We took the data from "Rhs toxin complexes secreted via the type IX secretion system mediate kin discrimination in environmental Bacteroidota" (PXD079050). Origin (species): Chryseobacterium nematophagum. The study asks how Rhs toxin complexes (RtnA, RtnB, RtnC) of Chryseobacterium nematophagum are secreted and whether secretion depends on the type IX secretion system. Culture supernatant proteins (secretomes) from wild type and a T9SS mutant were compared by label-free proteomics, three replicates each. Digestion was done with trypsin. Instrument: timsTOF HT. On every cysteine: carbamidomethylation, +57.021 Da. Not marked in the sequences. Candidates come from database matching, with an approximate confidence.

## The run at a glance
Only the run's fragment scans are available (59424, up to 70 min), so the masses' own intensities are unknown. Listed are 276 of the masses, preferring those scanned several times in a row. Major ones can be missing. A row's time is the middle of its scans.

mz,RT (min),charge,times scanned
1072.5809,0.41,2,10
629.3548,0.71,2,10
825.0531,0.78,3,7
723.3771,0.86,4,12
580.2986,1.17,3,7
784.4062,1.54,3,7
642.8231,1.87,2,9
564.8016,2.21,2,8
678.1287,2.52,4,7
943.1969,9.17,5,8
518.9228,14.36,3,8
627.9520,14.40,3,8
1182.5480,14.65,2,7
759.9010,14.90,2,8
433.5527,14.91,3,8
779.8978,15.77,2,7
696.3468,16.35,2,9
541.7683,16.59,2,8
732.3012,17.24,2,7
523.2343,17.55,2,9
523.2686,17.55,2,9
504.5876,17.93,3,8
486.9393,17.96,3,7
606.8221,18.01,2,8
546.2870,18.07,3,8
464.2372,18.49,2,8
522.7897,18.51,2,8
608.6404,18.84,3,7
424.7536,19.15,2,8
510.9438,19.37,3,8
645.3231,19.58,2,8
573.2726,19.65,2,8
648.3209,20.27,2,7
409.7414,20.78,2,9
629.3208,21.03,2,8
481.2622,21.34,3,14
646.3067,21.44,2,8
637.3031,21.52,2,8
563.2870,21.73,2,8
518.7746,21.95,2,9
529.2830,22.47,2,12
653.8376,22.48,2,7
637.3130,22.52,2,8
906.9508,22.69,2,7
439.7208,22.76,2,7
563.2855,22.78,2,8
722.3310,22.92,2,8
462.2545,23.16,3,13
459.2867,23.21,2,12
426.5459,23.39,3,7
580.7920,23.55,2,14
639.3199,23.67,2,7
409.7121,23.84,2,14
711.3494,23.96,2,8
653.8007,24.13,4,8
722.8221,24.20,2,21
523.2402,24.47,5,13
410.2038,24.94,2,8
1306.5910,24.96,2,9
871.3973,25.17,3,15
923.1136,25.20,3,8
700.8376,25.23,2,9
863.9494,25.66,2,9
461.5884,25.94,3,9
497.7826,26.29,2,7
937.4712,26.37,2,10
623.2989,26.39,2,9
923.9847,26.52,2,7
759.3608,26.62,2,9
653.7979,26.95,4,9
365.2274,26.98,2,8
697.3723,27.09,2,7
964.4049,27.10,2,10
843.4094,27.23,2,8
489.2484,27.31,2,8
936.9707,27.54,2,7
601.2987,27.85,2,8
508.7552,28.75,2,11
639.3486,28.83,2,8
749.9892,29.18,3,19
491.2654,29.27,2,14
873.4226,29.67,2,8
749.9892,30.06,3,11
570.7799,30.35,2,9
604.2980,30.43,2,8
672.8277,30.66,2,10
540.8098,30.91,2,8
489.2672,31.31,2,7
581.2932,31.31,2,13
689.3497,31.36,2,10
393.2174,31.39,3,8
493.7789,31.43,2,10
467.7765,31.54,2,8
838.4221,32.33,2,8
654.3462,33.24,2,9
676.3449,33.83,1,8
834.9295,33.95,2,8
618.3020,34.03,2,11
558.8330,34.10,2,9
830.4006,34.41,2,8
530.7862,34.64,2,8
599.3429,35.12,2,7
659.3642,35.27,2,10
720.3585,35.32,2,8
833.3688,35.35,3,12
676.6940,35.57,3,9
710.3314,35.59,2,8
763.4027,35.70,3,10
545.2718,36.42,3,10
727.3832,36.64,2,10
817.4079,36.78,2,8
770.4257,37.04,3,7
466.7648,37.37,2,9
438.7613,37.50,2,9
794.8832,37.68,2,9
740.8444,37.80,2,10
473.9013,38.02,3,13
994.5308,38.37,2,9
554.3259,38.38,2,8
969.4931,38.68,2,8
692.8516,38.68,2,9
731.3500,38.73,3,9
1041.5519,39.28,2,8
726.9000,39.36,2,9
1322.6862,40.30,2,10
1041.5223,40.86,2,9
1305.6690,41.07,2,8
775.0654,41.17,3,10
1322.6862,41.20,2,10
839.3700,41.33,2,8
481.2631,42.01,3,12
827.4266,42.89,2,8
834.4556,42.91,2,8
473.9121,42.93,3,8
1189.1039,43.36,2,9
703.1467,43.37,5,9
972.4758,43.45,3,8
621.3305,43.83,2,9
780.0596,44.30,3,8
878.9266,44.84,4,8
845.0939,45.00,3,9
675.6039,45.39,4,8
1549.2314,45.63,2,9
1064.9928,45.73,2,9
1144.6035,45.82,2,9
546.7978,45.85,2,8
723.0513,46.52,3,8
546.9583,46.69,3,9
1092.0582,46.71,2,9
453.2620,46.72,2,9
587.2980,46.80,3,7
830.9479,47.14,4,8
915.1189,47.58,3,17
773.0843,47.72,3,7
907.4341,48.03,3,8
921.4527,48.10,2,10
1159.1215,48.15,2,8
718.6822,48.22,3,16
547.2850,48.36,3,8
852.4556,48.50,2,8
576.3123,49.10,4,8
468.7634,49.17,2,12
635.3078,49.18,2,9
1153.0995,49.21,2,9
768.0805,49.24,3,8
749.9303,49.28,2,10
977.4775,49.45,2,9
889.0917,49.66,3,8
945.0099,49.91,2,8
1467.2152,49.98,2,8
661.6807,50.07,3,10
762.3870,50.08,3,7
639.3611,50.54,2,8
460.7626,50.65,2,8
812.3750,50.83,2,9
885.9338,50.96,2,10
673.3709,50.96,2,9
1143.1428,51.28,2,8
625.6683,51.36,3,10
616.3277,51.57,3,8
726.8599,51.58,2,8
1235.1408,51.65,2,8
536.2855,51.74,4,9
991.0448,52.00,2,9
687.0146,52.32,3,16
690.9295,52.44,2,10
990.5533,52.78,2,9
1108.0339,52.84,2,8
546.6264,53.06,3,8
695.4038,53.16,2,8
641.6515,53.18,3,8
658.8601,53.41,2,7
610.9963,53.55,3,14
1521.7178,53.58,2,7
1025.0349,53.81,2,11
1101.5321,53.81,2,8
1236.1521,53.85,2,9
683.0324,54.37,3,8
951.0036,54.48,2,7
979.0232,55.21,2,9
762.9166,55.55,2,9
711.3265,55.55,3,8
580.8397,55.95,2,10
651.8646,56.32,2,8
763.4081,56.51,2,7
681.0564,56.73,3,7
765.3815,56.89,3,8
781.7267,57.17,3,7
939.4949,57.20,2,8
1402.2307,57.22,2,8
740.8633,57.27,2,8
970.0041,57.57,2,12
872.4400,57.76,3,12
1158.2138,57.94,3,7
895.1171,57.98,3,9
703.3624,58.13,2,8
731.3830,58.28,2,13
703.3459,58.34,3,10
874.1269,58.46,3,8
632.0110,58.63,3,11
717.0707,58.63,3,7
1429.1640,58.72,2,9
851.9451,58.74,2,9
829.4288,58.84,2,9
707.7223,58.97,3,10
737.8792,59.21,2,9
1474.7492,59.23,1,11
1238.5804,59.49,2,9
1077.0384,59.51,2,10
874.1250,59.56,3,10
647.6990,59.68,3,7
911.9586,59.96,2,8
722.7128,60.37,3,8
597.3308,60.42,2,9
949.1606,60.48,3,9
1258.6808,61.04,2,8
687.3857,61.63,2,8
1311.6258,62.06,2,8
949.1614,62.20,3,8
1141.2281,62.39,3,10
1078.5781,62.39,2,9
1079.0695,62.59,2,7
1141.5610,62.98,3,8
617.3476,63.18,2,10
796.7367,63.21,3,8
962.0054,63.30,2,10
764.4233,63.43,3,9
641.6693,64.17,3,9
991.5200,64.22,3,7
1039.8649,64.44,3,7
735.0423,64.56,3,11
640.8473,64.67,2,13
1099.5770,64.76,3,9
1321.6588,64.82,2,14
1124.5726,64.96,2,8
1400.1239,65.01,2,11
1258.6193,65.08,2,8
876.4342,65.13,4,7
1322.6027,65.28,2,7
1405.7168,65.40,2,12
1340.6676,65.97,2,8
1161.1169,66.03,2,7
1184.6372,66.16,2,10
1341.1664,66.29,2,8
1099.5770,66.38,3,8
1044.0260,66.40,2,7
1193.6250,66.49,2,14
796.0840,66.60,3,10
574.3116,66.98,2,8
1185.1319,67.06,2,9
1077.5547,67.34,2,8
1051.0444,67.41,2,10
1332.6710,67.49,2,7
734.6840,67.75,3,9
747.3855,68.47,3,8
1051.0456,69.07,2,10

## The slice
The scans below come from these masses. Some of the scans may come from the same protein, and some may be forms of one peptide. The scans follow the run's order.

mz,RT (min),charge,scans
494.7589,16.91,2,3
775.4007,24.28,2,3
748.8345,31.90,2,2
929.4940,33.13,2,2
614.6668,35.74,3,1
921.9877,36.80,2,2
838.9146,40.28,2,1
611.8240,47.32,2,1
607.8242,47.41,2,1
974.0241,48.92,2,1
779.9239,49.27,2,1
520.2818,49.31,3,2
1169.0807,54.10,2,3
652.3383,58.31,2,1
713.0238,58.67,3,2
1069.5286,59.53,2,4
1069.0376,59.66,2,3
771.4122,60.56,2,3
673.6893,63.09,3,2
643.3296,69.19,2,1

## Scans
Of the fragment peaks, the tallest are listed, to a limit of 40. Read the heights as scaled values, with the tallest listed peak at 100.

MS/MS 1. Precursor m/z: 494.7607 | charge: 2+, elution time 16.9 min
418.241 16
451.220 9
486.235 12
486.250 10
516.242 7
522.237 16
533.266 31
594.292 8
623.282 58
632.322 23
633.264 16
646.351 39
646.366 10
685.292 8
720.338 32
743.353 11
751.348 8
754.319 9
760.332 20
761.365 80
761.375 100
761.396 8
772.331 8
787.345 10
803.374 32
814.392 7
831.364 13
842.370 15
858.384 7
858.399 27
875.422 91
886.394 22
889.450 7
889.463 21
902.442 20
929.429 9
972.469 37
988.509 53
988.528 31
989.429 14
Candidate peptides:
#1 LNDIDKDR, 0.99
From: DUF4136 domain-containing protein (D1632_07305, A0A3M7L9H9)
Peak assignments:
- y3 +KDR, 418.241
- y4 +D, 533.266
- y5 +I, 646.351
- y6 +D, 761.375
- y7 +N, 875.422
- b7, 814.392
- y4-NH3, 516.242
- y7-NH3, 858.399
- precursor, 988.509

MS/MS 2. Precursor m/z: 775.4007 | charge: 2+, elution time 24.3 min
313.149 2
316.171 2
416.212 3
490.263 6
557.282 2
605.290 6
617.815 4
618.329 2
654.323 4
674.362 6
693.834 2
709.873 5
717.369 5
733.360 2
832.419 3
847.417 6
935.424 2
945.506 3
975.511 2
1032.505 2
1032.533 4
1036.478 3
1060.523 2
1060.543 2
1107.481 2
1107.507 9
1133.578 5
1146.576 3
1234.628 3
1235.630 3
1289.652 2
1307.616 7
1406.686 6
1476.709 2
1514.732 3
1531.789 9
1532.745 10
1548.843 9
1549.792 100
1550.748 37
Candidate peptides: no confident match
Part of the spectrum fits: GSVSLATSDHYTNAK, charge 2, m/z 775.88; its peaks: y6 733.360, y8 935.424, y10 1107.507, y12 1307.616, y13 1406.686

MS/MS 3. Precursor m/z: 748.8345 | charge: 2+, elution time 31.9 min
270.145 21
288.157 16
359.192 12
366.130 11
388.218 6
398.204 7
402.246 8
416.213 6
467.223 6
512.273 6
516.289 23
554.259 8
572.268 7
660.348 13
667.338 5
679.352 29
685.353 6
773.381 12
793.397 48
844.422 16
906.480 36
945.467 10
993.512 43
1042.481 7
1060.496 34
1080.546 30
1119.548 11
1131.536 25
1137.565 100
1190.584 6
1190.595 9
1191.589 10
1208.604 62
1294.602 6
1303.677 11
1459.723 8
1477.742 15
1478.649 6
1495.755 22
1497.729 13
Candidate peptides:
#1 SDYADTANFTTYK, 0.99
From: DUF4136 domain-containing protein (D1632_07305, A0A3M7L9H9)
Peak assignments:
- y4, 512.273
- y6 +NF, 773.381
- y7 +A, 844.422
- y8 +T, 945.467
- y9 +D, 1060.496
- y10 +A, 1131.536
- y11 +Y, 1294.602
- b3 +SDY, 366.130
- y9-H2O, 1042.481
Likely interfering peptide: SSLAGSSINYNINR, charge 2, m/z 748.38; its peaks: b3 288.157, b4 359.192, y3 402.246, b5 416.213, y4 516.289, y5 679.352, y6 793.397, y7 906.480, y8 993.512, y9 1080.546, y10 1137.565, y11 1208.604

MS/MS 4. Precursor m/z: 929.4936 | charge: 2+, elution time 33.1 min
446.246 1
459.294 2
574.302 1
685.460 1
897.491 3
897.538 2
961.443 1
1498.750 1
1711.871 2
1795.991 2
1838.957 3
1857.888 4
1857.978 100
Candidate peptides:
#1 M(+15.99)KGLQSGENPDLIVNVK, 0.90
From: DUF4136 domain-containing protein (D1632_07305, A0A3M7L9H9)
Peak assignments:
- y4, 459.294
- y6 +LI, 685.460
- y8 +PD, 897.538
- b4, 446.246
- b5 +Q, 574.302
- b9, 961.443
- b14, 1498.750
- b16 +NV, 1711.871
- precursor-CH4SO 2+, 897.491
- precursor, 1857.978

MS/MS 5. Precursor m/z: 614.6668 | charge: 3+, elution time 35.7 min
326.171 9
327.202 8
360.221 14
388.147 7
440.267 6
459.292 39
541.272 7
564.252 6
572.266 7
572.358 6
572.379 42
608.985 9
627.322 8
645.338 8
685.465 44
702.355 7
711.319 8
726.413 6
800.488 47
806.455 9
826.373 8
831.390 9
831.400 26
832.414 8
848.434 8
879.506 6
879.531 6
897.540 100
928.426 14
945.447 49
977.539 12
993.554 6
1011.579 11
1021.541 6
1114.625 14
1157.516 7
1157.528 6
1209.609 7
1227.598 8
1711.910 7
Relative to scan 4, the neutral mass is about 15.99 Da lighter. Recurring here: scan 4's y4, y6 and y8. Shifted by that mass: that scan's b9 to 945.447.
Candidate peptides:
#1 MKGLQSGENPDLIVNVK, 0.99
From: DUF4136 domain-containing protein (D1632_07305, A0A3M7L9H9)
Peak assignments:
- y3 +NVK, 360.221
- y4 +V, 459.292
- y5 +I, 572.379
- y6 +L, 685.465
- y7 +D, 800.488
- y8 +P, 897.540
- y9 +N, 1011.579
- b6, 645.338
- b7 +G, 702.355
- b8 +E, 831.400
- b9 +N, 945.447
- b11 +PD, 1157.528
- b16 2+, 848.434
- y8-H2O, 879.531
- y8-H2O 2+, 440.267
- y9-H2O, 993.554
- b5-NH3, 541.272
- b6-H2O, 627.322
- b9-NH3, 928.426
- precursor-NH3 3+, 608.985
- int PDL, 326.171
- int IVN, 327.202
- int SGEN, 388.147

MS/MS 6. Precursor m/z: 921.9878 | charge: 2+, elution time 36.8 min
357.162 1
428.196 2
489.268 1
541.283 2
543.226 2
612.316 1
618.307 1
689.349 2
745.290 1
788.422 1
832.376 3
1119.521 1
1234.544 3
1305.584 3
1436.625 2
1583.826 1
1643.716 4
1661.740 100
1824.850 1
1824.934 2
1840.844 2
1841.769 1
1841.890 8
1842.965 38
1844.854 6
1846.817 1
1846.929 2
Candidate peptides:
#1 MKGLQ(+0.98)SGENPDLIVNVK, 0.35
#2 something else, 0.65
From: DUF4136 domain-containing protein (D1632_07305, A0A3M7L9H9), if the peptide is right
Peak assignments:
- y15, 1583.826
- b8, 832.376
- b5-H2O, 541.283
- precursor, 1842.965

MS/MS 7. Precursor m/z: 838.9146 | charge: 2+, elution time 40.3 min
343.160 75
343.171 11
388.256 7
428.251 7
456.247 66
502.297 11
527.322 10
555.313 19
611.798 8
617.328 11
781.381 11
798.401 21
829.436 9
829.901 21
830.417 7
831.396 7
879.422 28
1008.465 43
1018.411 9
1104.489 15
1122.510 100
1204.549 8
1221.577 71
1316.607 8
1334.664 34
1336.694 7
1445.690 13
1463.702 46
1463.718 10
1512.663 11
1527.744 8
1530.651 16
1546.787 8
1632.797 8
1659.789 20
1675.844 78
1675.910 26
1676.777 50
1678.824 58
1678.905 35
Candidate peptides:
#1 NVEIVNEFDDNQIK, 0.99
From: DUF695 domain-containing protein (D1632_15400, A0A3M7LAE1)
Peak assignments:
- y3 +QIK, 388.256
- y4 +N, 502.297
- y5 +D, 617.328
- y7 +FD, 879.422
- y8 +E, 1008.465
- y9 +N, 1122.510
- y10 +V, 1221.577
- y11 +I, 1334.664
- y12 +E, 1463.702
- b3 +NVE, 343.160
- b4 +I, 456.247
- b5 +V, 555.313
- b7 +NE, 798.401
- y9-H2O, 1104.489
- y10-NH3, 1204.549
- y12-H2O, 1445.690
- b7-NH3, 781.381
- a4, 428.251
- a5, 527.322
- precursor-H2O 2+, 829.901

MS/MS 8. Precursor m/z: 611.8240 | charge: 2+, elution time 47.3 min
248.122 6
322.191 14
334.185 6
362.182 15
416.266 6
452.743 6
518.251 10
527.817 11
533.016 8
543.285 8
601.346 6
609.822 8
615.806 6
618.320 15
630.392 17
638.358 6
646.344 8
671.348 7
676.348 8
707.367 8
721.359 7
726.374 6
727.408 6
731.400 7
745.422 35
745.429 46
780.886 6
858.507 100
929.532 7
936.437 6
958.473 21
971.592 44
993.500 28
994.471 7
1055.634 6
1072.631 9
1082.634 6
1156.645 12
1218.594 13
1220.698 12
Candidate peptides: unidentified
Part of the spectrum fits: M(+15.99)TILDTIIQR, charge 2, m/z 610.34; its peaks: y5 630.392, y6 745.422, y7 858.507, y8 971.592, y9 1072.631

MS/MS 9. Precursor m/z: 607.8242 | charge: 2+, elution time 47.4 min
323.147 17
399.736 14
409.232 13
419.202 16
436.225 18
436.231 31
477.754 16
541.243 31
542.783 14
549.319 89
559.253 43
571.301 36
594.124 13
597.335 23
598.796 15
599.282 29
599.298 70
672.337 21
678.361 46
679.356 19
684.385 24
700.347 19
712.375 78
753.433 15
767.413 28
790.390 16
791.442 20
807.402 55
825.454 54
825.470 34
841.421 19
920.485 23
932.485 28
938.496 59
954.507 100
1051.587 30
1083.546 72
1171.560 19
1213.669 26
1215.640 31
Candidate peptides:
#1 YLANHLLEQ(+0.98)I, 0.99
From: DUF695 domain-containing protein (D1632_15400, A0A3M7LAE1)
Peak assignments:
- y8, 938.496
- y9 +L, 1051.587
- b5, 599.298
- b6 +L, 712.375
- b7 +L, 825.454
- b8 +E, 954.507
- b8 2+, 477.754
- b9 +Q(+0.98), 1083.546
- y8-H2O, 920.485
- a5, 571.301
- a6, 684.385
- int ANH, 323.147
- int LANH, 436.231

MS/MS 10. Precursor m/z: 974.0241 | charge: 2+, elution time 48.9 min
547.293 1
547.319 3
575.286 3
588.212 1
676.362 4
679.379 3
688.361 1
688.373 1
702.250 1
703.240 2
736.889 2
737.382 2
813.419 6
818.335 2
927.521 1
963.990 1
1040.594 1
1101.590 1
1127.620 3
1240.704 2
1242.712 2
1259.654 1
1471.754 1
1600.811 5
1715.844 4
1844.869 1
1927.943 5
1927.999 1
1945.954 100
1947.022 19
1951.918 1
Candidate peptides:
#1 SNM(+15.99)LIISAGGNNDLLSIAK, 0.60
#2 something else, 0.40
From: DUF695 domain-containing protein (D1632_15400, A0A3M7LAE1), if the peptide is right
Peak assignments:
- y11, 1101.590
- y13 +SA, 1259.654
- b5, 575.286
- b6 +I, 688.373
- a5, 547.293
- precursor, 1947.022

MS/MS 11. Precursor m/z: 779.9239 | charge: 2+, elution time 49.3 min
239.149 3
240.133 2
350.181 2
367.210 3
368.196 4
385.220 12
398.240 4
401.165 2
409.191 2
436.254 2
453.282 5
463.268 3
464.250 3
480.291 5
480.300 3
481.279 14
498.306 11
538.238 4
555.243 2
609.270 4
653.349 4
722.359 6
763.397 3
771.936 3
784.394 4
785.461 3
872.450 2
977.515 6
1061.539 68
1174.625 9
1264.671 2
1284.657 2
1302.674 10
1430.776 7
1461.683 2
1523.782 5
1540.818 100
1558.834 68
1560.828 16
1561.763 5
Candidate peptides:
#1 QKQIPEILAEMMK, 0.99
From: DUF4136 domain-containing protein (D1632_07305, A0A3M7L9H9)
Peak assignments:
- y3 +MMK, 409.191
- y4 +E, 538.238
- y5 +A, 609.270
- y6 +L, 722.359
- y9 +PEI, 1061.539
- y10 +I, 1174.625
- y11 +Q, 1302.674
- y12 +K, 1430.776
- b3 +QKQ, 385.220
- b4 +I, 498.306
- y11-H2O, 1284.657
- b2-H2O, 239.149
- b2-NH3, 240.133
- b3-H2O, 367.210
- b3-NH3, 368.196
- b4-H2O, 480.291
- b4-NH3, 481.279
- b11-NH3, 1264.671
- precursor, 1558.834
- int PEILAE, 653.349

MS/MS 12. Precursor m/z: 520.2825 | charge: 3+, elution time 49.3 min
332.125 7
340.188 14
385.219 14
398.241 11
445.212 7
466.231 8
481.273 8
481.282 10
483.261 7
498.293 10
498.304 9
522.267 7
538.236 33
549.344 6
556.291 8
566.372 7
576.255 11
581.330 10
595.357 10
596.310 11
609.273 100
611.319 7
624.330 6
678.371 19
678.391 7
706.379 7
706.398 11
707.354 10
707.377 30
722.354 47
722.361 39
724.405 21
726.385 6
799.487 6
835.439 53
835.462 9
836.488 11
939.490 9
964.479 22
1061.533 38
The same neutral mass as scan 11, at another charge and at about the same time. Recurring here: that scan's b3, b4, y4, y5, y6 and y9.
Candidate peptides:
#1 QKQIPEILAEMMK, 0.99
From: DUF4136 domain-containing protein (D1632_07305, A0A3M7L9H9)
Peak assignments:
- y4, 538.236
- y5 +A, 609.273
- y6 +L, 722.354
- y7 +I, 835.439
- y8 +E, 964.479
- y9 +P, 1061.533
- b3 +QKQ, 385.219
- b4 +I, 498.304
- b5 +P, 595.357
- b6 +E, 724.405
- y9-H2O 2+, 522.267
- b4-NH3, 481.273
- b6-H2O, 706.379
- b6-NH3, 707.377
- int AEM, 332.125
- int IPE, 340.188
- int LAEM, 445.212

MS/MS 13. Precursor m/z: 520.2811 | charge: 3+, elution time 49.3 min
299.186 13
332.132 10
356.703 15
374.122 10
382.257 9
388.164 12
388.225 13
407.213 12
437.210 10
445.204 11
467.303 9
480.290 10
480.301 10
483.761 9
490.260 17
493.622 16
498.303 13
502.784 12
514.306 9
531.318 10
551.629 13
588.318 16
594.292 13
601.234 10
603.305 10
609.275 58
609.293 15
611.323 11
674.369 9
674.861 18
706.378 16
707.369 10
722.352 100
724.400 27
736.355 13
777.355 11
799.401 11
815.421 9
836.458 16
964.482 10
Same precursor as scan 12 and at about the same time. The peaks in common include that scan's b4, b6, y5, y6 and y8.
Candidate peptides:
#1 QKQIPEILAEMMK, 0.90
From: DUF4136 domain-containing protein (D1632_07305, A0A3M7L9H9)
Peak assignments:
- y5, 609.275
- y6 +L, 722.352
- y8 +EI, 964.482
- b4, 498.303
- b6 +PE, 724.400
- b4-H2O, 480.290
- b6-H2O, 706.378
- b6-NH3, 707.369
- b9-NH3 2+, 502.784

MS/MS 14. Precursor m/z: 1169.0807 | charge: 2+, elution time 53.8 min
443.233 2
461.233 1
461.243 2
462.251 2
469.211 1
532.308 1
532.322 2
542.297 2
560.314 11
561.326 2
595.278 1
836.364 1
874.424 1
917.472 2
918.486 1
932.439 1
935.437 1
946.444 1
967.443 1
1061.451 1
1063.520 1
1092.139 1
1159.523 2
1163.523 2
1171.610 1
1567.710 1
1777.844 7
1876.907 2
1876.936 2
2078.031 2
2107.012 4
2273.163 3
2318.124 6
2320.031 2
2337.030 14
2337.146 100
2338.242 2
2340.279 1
Candidate peptides:
#1 VFDVVLMDVQMPVMDGIEATK, 0.60
#2 something else, 0.40
From: histidine kinase (D1632_14235, A0A3M7L7L8), if the peptide is right
Peak assignments:
- y5, 561.326
- y16, 1777.844
- y17 +V, 1876.936
- b4, 461.243
- b5 +V, 560.314
- y9-NH3, 946.444
- b4-H2O, 443.233
- b5-H2O, 542.297

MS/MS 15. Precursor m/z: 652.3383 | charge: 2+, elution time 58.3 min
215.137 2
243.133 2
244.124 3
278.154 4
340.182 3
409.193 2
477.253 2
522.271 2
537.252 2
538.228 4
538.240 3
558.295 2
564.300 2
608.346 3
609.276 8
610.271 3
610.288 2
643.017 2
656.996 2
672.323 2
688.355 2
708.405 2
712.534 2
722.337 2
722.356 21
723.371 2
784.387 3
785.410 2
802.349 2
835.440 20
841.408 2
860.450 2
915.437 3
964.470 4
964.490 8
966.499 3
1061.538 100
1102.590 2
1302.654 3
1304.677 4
Relative to scan 13, this peptide measures about 255.16 Da lighter. The peaks in common include scan 13's y5, y6 and y8.
Candidate peptides:
#1 Q(+0.98)IPEILAEMMK, 0.98
From: DUF4136 domain-containing protein (D1632_07305, A0A3M7L9H9)
Peak assignments:
- y2 +MK, 278.154
- y3 +M, 409.193
- y4 +E, 538.240
- y5 +A, 609.276
- y6 +L, 722.356
- y7 +I, 835.440
- y8 +E, 964.490
- y9 +P, 1061.538
- b2 +Q(+0.98)I, 243.133
- b3 +P, 340.182
- y9-H2O 2+, 522.271
- b5-H2O, 564.300
- a2, 215.137

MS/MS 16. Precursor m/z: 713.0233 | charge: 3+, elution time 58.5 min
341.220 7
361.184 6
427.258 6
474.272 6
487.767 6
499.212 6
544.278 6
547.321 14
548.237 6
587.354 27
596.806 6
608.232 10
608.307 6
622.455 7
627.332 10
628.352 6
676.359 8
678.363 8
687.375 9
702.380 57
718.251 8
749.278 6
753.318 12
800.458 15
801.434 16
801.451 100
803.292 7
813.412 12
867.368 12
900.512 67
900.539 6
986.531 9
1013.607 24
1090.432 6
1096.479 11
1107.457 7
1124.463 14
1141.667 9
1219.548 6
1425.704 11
Candidate peptides:
#1 TWTSNYNEGALVVDLIDAR, 0.99
From: DUF4136 domain-containing protein (D1632_07305, A0A3M7L9H9)
Peak assignments:
- y3 +DAR, 361.184
- y4 +I, 474.272
- y5 +L, 587.354
- y6 +D, 702.380
- y7 +V, 801.451
- y8 +V, 900.512
- y9 +L, 1013.607
- y11 +GA, 1141.667
- b6, 753.318
- b7 +N, 867.368
- b10 +EGA, 1124.463
- y12-NH3 2+, 627.332
- b10-NH3, 1107.457
- b11-H2O, 1219.548
- a10, 1096.479
- int GALV, 341.220
- int LVVD, 427.258

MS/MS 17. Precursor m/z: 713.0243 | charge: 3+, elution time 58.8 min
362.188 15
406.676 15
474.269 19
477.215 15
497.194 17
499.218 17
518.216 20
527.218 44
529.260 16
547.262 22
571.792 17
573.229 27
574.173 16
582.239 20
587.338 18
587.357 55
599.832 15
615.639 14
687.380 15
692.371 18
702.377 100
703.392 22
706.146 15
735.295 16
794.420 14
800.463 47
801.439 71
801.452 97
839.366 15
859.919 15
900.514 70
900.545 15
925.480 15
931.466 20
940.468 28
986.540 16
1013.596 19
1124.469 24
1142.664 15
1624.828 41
Same precursor as scan 16 and at about the same time. Shared peaks include that scan's b10, y4, y5, y6, y7, y8 and y9.
Candidate peptides:
#1 TWTSNYNEGALVVDLIDAR, 0.90
From: DUF4136 domain-containing protein (D1632_07305, A0A3M7L9H9)
Peak assignments:
- y4, 474.269
- y5 +L, 587.357
- y6 +D, 702.377
- y7 +V, 801.452
- y8 +V, 900.514
- y9 +L, 1013.596
- y17 2+, 925.480
- b10, 1124.469
- b5-NH3, 573.229

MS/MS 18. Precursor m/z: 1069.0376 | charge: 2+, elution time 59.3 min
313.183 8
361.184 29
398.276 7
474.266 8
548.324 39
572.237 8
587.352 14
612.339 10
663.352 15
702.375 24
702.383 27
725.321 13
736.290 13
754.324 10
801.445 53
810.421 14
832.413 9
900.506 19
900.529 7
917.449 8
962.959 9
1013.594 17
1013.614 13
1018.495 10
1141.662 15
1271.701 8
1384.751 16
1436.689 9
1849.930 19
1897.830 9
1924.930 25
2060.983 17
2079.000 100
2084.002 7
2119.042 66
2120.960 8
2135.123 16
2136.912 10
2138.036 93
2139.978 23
Same neutral mass as scan 17, in a different charge state. Recurring here: scan 17's y4, y5, y6, y7, y8 and y9.
Candidate peptides:
#1 TWTSNYNEGALVVDLIDAR, 0.99
From: DUF4136 domain-containing protein (D1632_07305, A0A3M7L9H9)
Peak assignments:
- y3 +DAR, 361.184
- y4 +I, 474.266
- y5 +L, 587.352
- y6 +D, 702.375
- y7 +V, 801.445
- y8 +V, 900.506
- y9 +L, 1013.594
- y11 +GA, 1141.662
- y13 +NE, 1384.751
- y17, 1849.930
- y18 2+ +W, 1018.495
- b5-H2O, 572.237
- b6-NH3, 736.290

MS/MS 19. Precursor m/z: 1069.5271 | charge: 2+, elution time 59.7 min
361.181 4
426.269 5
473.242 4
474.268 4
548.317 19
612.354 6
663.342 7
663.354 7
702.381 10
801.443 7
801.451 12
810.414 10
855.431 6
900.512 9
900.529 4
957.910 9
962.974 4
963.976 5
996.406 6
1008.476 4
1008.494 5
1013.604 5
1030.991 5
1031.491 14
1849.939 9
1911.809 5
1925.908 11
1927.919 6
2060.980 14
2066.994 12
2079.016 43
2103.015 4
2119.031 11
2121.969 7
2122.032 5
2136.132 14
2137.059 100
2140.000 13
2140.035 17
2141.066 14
Candidate peptides:
#1 TWTSNYNEGALVVDLIDAR picked at isotope +1, 0.70
#2 TWTSN(+0.98)YNEGALVVDLIDAR, 0.10
#3 TWTSNYN(+0.98)EGALVVDLIDAR, 0.05
#4 something else, 0.15
From: DUF4136 domain-containing protein (D1632_07305, A0A3M7L9H9)
Peak assignments under the best match:
- y3 +DAR, 361.181
- y4 +I, 474.268
- y6 +DL, 702.381
- y7 +V, 801.443
- y8 +V, 900.512
- y9 +L, 1013.604
- y17, 1849.939
- b8, 996.406
- precursor, 2137.059

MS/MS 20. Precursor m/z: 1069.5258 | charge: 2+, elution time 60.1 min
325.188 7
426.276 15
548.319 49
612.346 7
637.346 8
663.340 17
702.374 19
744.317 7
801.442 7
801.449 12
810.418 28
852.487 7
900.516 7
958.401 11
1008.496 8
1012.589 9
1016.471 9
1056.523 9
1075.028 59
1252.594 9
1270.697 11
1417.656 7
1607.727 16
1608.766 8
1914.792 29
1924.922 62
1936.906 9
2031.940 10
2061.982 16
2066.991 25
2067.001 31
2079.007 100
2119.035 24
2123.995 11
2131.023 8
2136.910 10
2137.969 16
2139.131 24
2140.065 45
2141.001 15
Candidate peptides:
#1 TWTSN(+0.98)YNEGALVVDLIDAR, 0.35
#2 TWTSNYN(+0.98)EGALVVDLIDAR, 0.20
#3 something else, 0.45
From: DUF4136 domain-containing protein (D1632_07305, A0A3M7L9H9), if the peptide is right
Peak assignments under the best match:
- y6, 702.374
- y7 +V, 801.449
- y8 +V, 900.516
- y12, 1270.697

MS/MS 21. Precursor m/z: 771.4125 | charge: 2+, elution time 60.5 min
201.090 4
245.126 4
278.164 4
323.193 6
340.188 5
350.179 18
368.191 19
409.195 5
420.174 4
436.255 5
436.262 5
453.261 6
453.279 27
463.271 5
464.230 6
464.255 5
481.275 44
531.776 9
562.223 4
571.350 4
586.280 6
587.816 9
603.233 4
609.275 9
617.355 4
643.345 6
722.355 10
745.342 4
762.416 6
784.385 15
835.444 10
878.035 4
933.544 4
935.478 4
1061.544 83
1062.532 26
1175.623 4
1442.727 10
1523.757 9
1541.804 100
Against scan 12, this peptide measures about 17.02 Da lighter. Recurring here: that scan's y5, y6, y7 and y9.
Candidate peptides:
#1 (-17.03)-QKQIPEILAEMMK, 0.99
From: DUF4136 domain-containing protein (D1632_07305, A0A3M7L9H9)
Peak assignments:
- y3 +MMK, 409.195
- y5 +AE, 609.275
- y6 +L, 722.355
- y7 +I, 835.444
- y9 +PE, 1061.544
- y10 2+ +I, 587.816
- b3 +(-17.03)-QKQ, 368.191
- b4 +I, 481.275
- b8, 933.544
- b3-H2O, 350.179
- b4-H2O, 463.271
- b4-NH3, 464.255
- precursor, 1541.804
- int IPE, 340.188

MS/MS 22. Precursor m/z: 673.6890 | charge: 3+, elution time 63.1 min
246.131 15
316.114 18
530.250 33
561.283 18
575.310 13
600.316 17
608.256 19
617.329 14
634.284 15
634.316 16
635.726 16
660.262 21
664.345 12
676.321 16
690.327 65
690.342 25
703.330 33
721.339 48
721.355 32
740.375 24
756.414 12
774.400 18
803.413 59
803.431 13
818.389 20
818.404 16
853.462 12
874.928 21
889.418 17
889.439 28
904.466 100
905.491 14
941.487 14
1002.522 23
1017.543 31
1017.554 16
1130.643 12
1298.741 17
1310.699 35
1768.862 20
Candidate peptides: unknown

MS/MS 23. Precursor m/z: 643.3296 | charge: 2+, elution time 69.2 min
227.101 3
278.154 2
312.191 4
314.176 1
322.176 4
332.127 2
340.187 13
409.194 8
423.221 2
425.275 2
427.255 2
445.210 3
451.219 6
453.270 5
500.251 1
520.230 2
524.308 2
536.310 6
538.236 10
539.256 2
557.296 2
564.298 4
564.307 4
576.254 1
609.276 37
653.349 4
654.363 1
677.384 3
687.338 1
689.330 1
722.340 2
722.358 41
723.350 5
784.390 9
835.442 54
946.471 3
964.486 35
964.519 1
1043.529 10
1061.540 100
Compared with scan 21, this peptide measures about 256.17 Da lighter. Recurring here: scan 21's y3, y5, y6, y7 and y9. Shifted by that mass: that scan's b8 to 677.384 (b6 here).
Candidate peptides:
#1 (-17.03)-QIPEILAEMMK, 0.99
From: DUF4136 domain-containing protein (D1632_07305, A0A3M7L9H9)
Peak assignments:
- y2 +MK, 278.154
- y3 +M, 409.194
- y4 +E, 538.236
- y5 +A, 609.276
- y6 +L, 722.358
- y7 +I, 835.442
- y8 +E, 964.486
- y9 +P, 1061.540
- b3 +(-17.03)-QIP, 322.176
- b4 +E, 451.219
- b5 +I, 564.307
- b6 +L, 677.384
- y4-H2O, 520.230
- y8-H2O, 946.471
- y9-H2O, 1043.529
- a4, 423.221
- a5, 536.310
- int PE, 227.101
- int AEM, 332.127
- int IPE, 340.187
- int EILA, 427.255
- int LAEM, 445.210
- int IPEI, 453.270
- int PEILA, 524.308
- int PEILAE, 653.349

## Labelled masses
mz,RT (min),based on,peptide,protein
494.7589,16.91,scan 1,LNDIDKDR,DUF4136 domain-containing protein (A0A3M7L9H9)
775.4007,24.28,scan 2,unknown,-
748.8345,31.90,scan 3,SDYADTANFTTYK,DUF4136 domain-containing protein (A0A3M7L9H9)
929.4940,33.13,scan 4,M(+15.99)KGLQSGENPDLIVNVK,DUF4136 domain-containing protein (A0A3M7L9H9)
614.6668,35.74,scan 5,MKGLQSGENPDLIVNVK,DUF4136 domain-containing protein (A0A3M7L9H9)
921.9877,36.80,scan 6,MKGLQ(+0.98)SGENPDLIVNVK (only a guess),"DUF4136 domain-containing protein (A0A3M7L9H9), if the peptide is right"
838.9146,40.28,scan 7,NVEIVNEFDDNQIK,DUF695 domain-containing protein (A0A3M7LAE1)
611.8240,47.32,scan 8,unknown,-
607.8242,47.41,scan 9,YLANHLLEQ(+0.98)I,DUF695 domain-containing protein (A0A3M7LAE1)
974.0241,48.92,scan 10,SNM(+15.99)LIISAGGNNDLLSIAK (uncertain),"DUF695 domain-containing protein (A0A3M7LAE1), if the peptide is right"
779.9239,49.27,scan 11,QKQIPEILAEMMK,DUF4136 domain-containing protein (A0A3M7L9H9)
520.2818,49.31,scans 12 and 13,QKQIPEILAEMMK,DUF4136 domain-containing protein (A0A3M7L9H9)
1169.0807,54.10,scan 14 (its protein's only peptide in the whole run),VFDVVLMDVQMPVMDGIEATK (uncertain),"histidine kinase (A0A3M7L7L8), if the peptide is right (rests on one peptide)"
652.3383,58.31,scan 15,Q(+0.98)IPEILAEMMK,DUF4136 domain-containing protein (A0A3M7L9H9)
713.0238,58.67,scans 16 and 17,TWTSNYNEGALVVDLIDAR,DUF4136 domain-containing protein (A0A3M7L9H9)
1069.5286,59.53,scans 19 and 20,TWTSNYNEGALVVDLIDAR picked at isotope +1 (modification uncertain),DUF4136 domain-containing protein (A0A3M7L9H9)
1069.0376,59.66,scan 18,TWTSNYNEGALVVDLIDAR,DUF4136 domain-containing protein (A0A3M7L9H9)
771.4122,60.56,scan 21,(-17.03)-QKQIPEILAEMMK,DUF4136 domain-containing protein (A0A3M7L9H9)
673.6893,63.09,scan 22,unknown,-
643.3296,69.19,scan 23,(-17.03)-QIPEILAEMMK,DUF4136 domain-containing protein (A0A3M7L9H9)

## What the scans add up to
- Scans 1, 3, 4, 5, 11, 12, 13, 15, 16, 17, 18, 19, 21 and 23: 6 peptides of DUF4136 domain-containing protein (D1632_07305, A0A3M7L9H9). These scans cover residues 25-37, 48-55, 66-82, 115-133 and 155-167 of its 174 residues. Scans 6 and 20 may belong here too.
- Scans 7 and 9: 2 peptides of DUF695 domain-containing protein (D1632_15400, A0A3M7LAE1). These scans cover residues 168-181 and 188-197 of its 197 residues. Scan 10 may belong here too.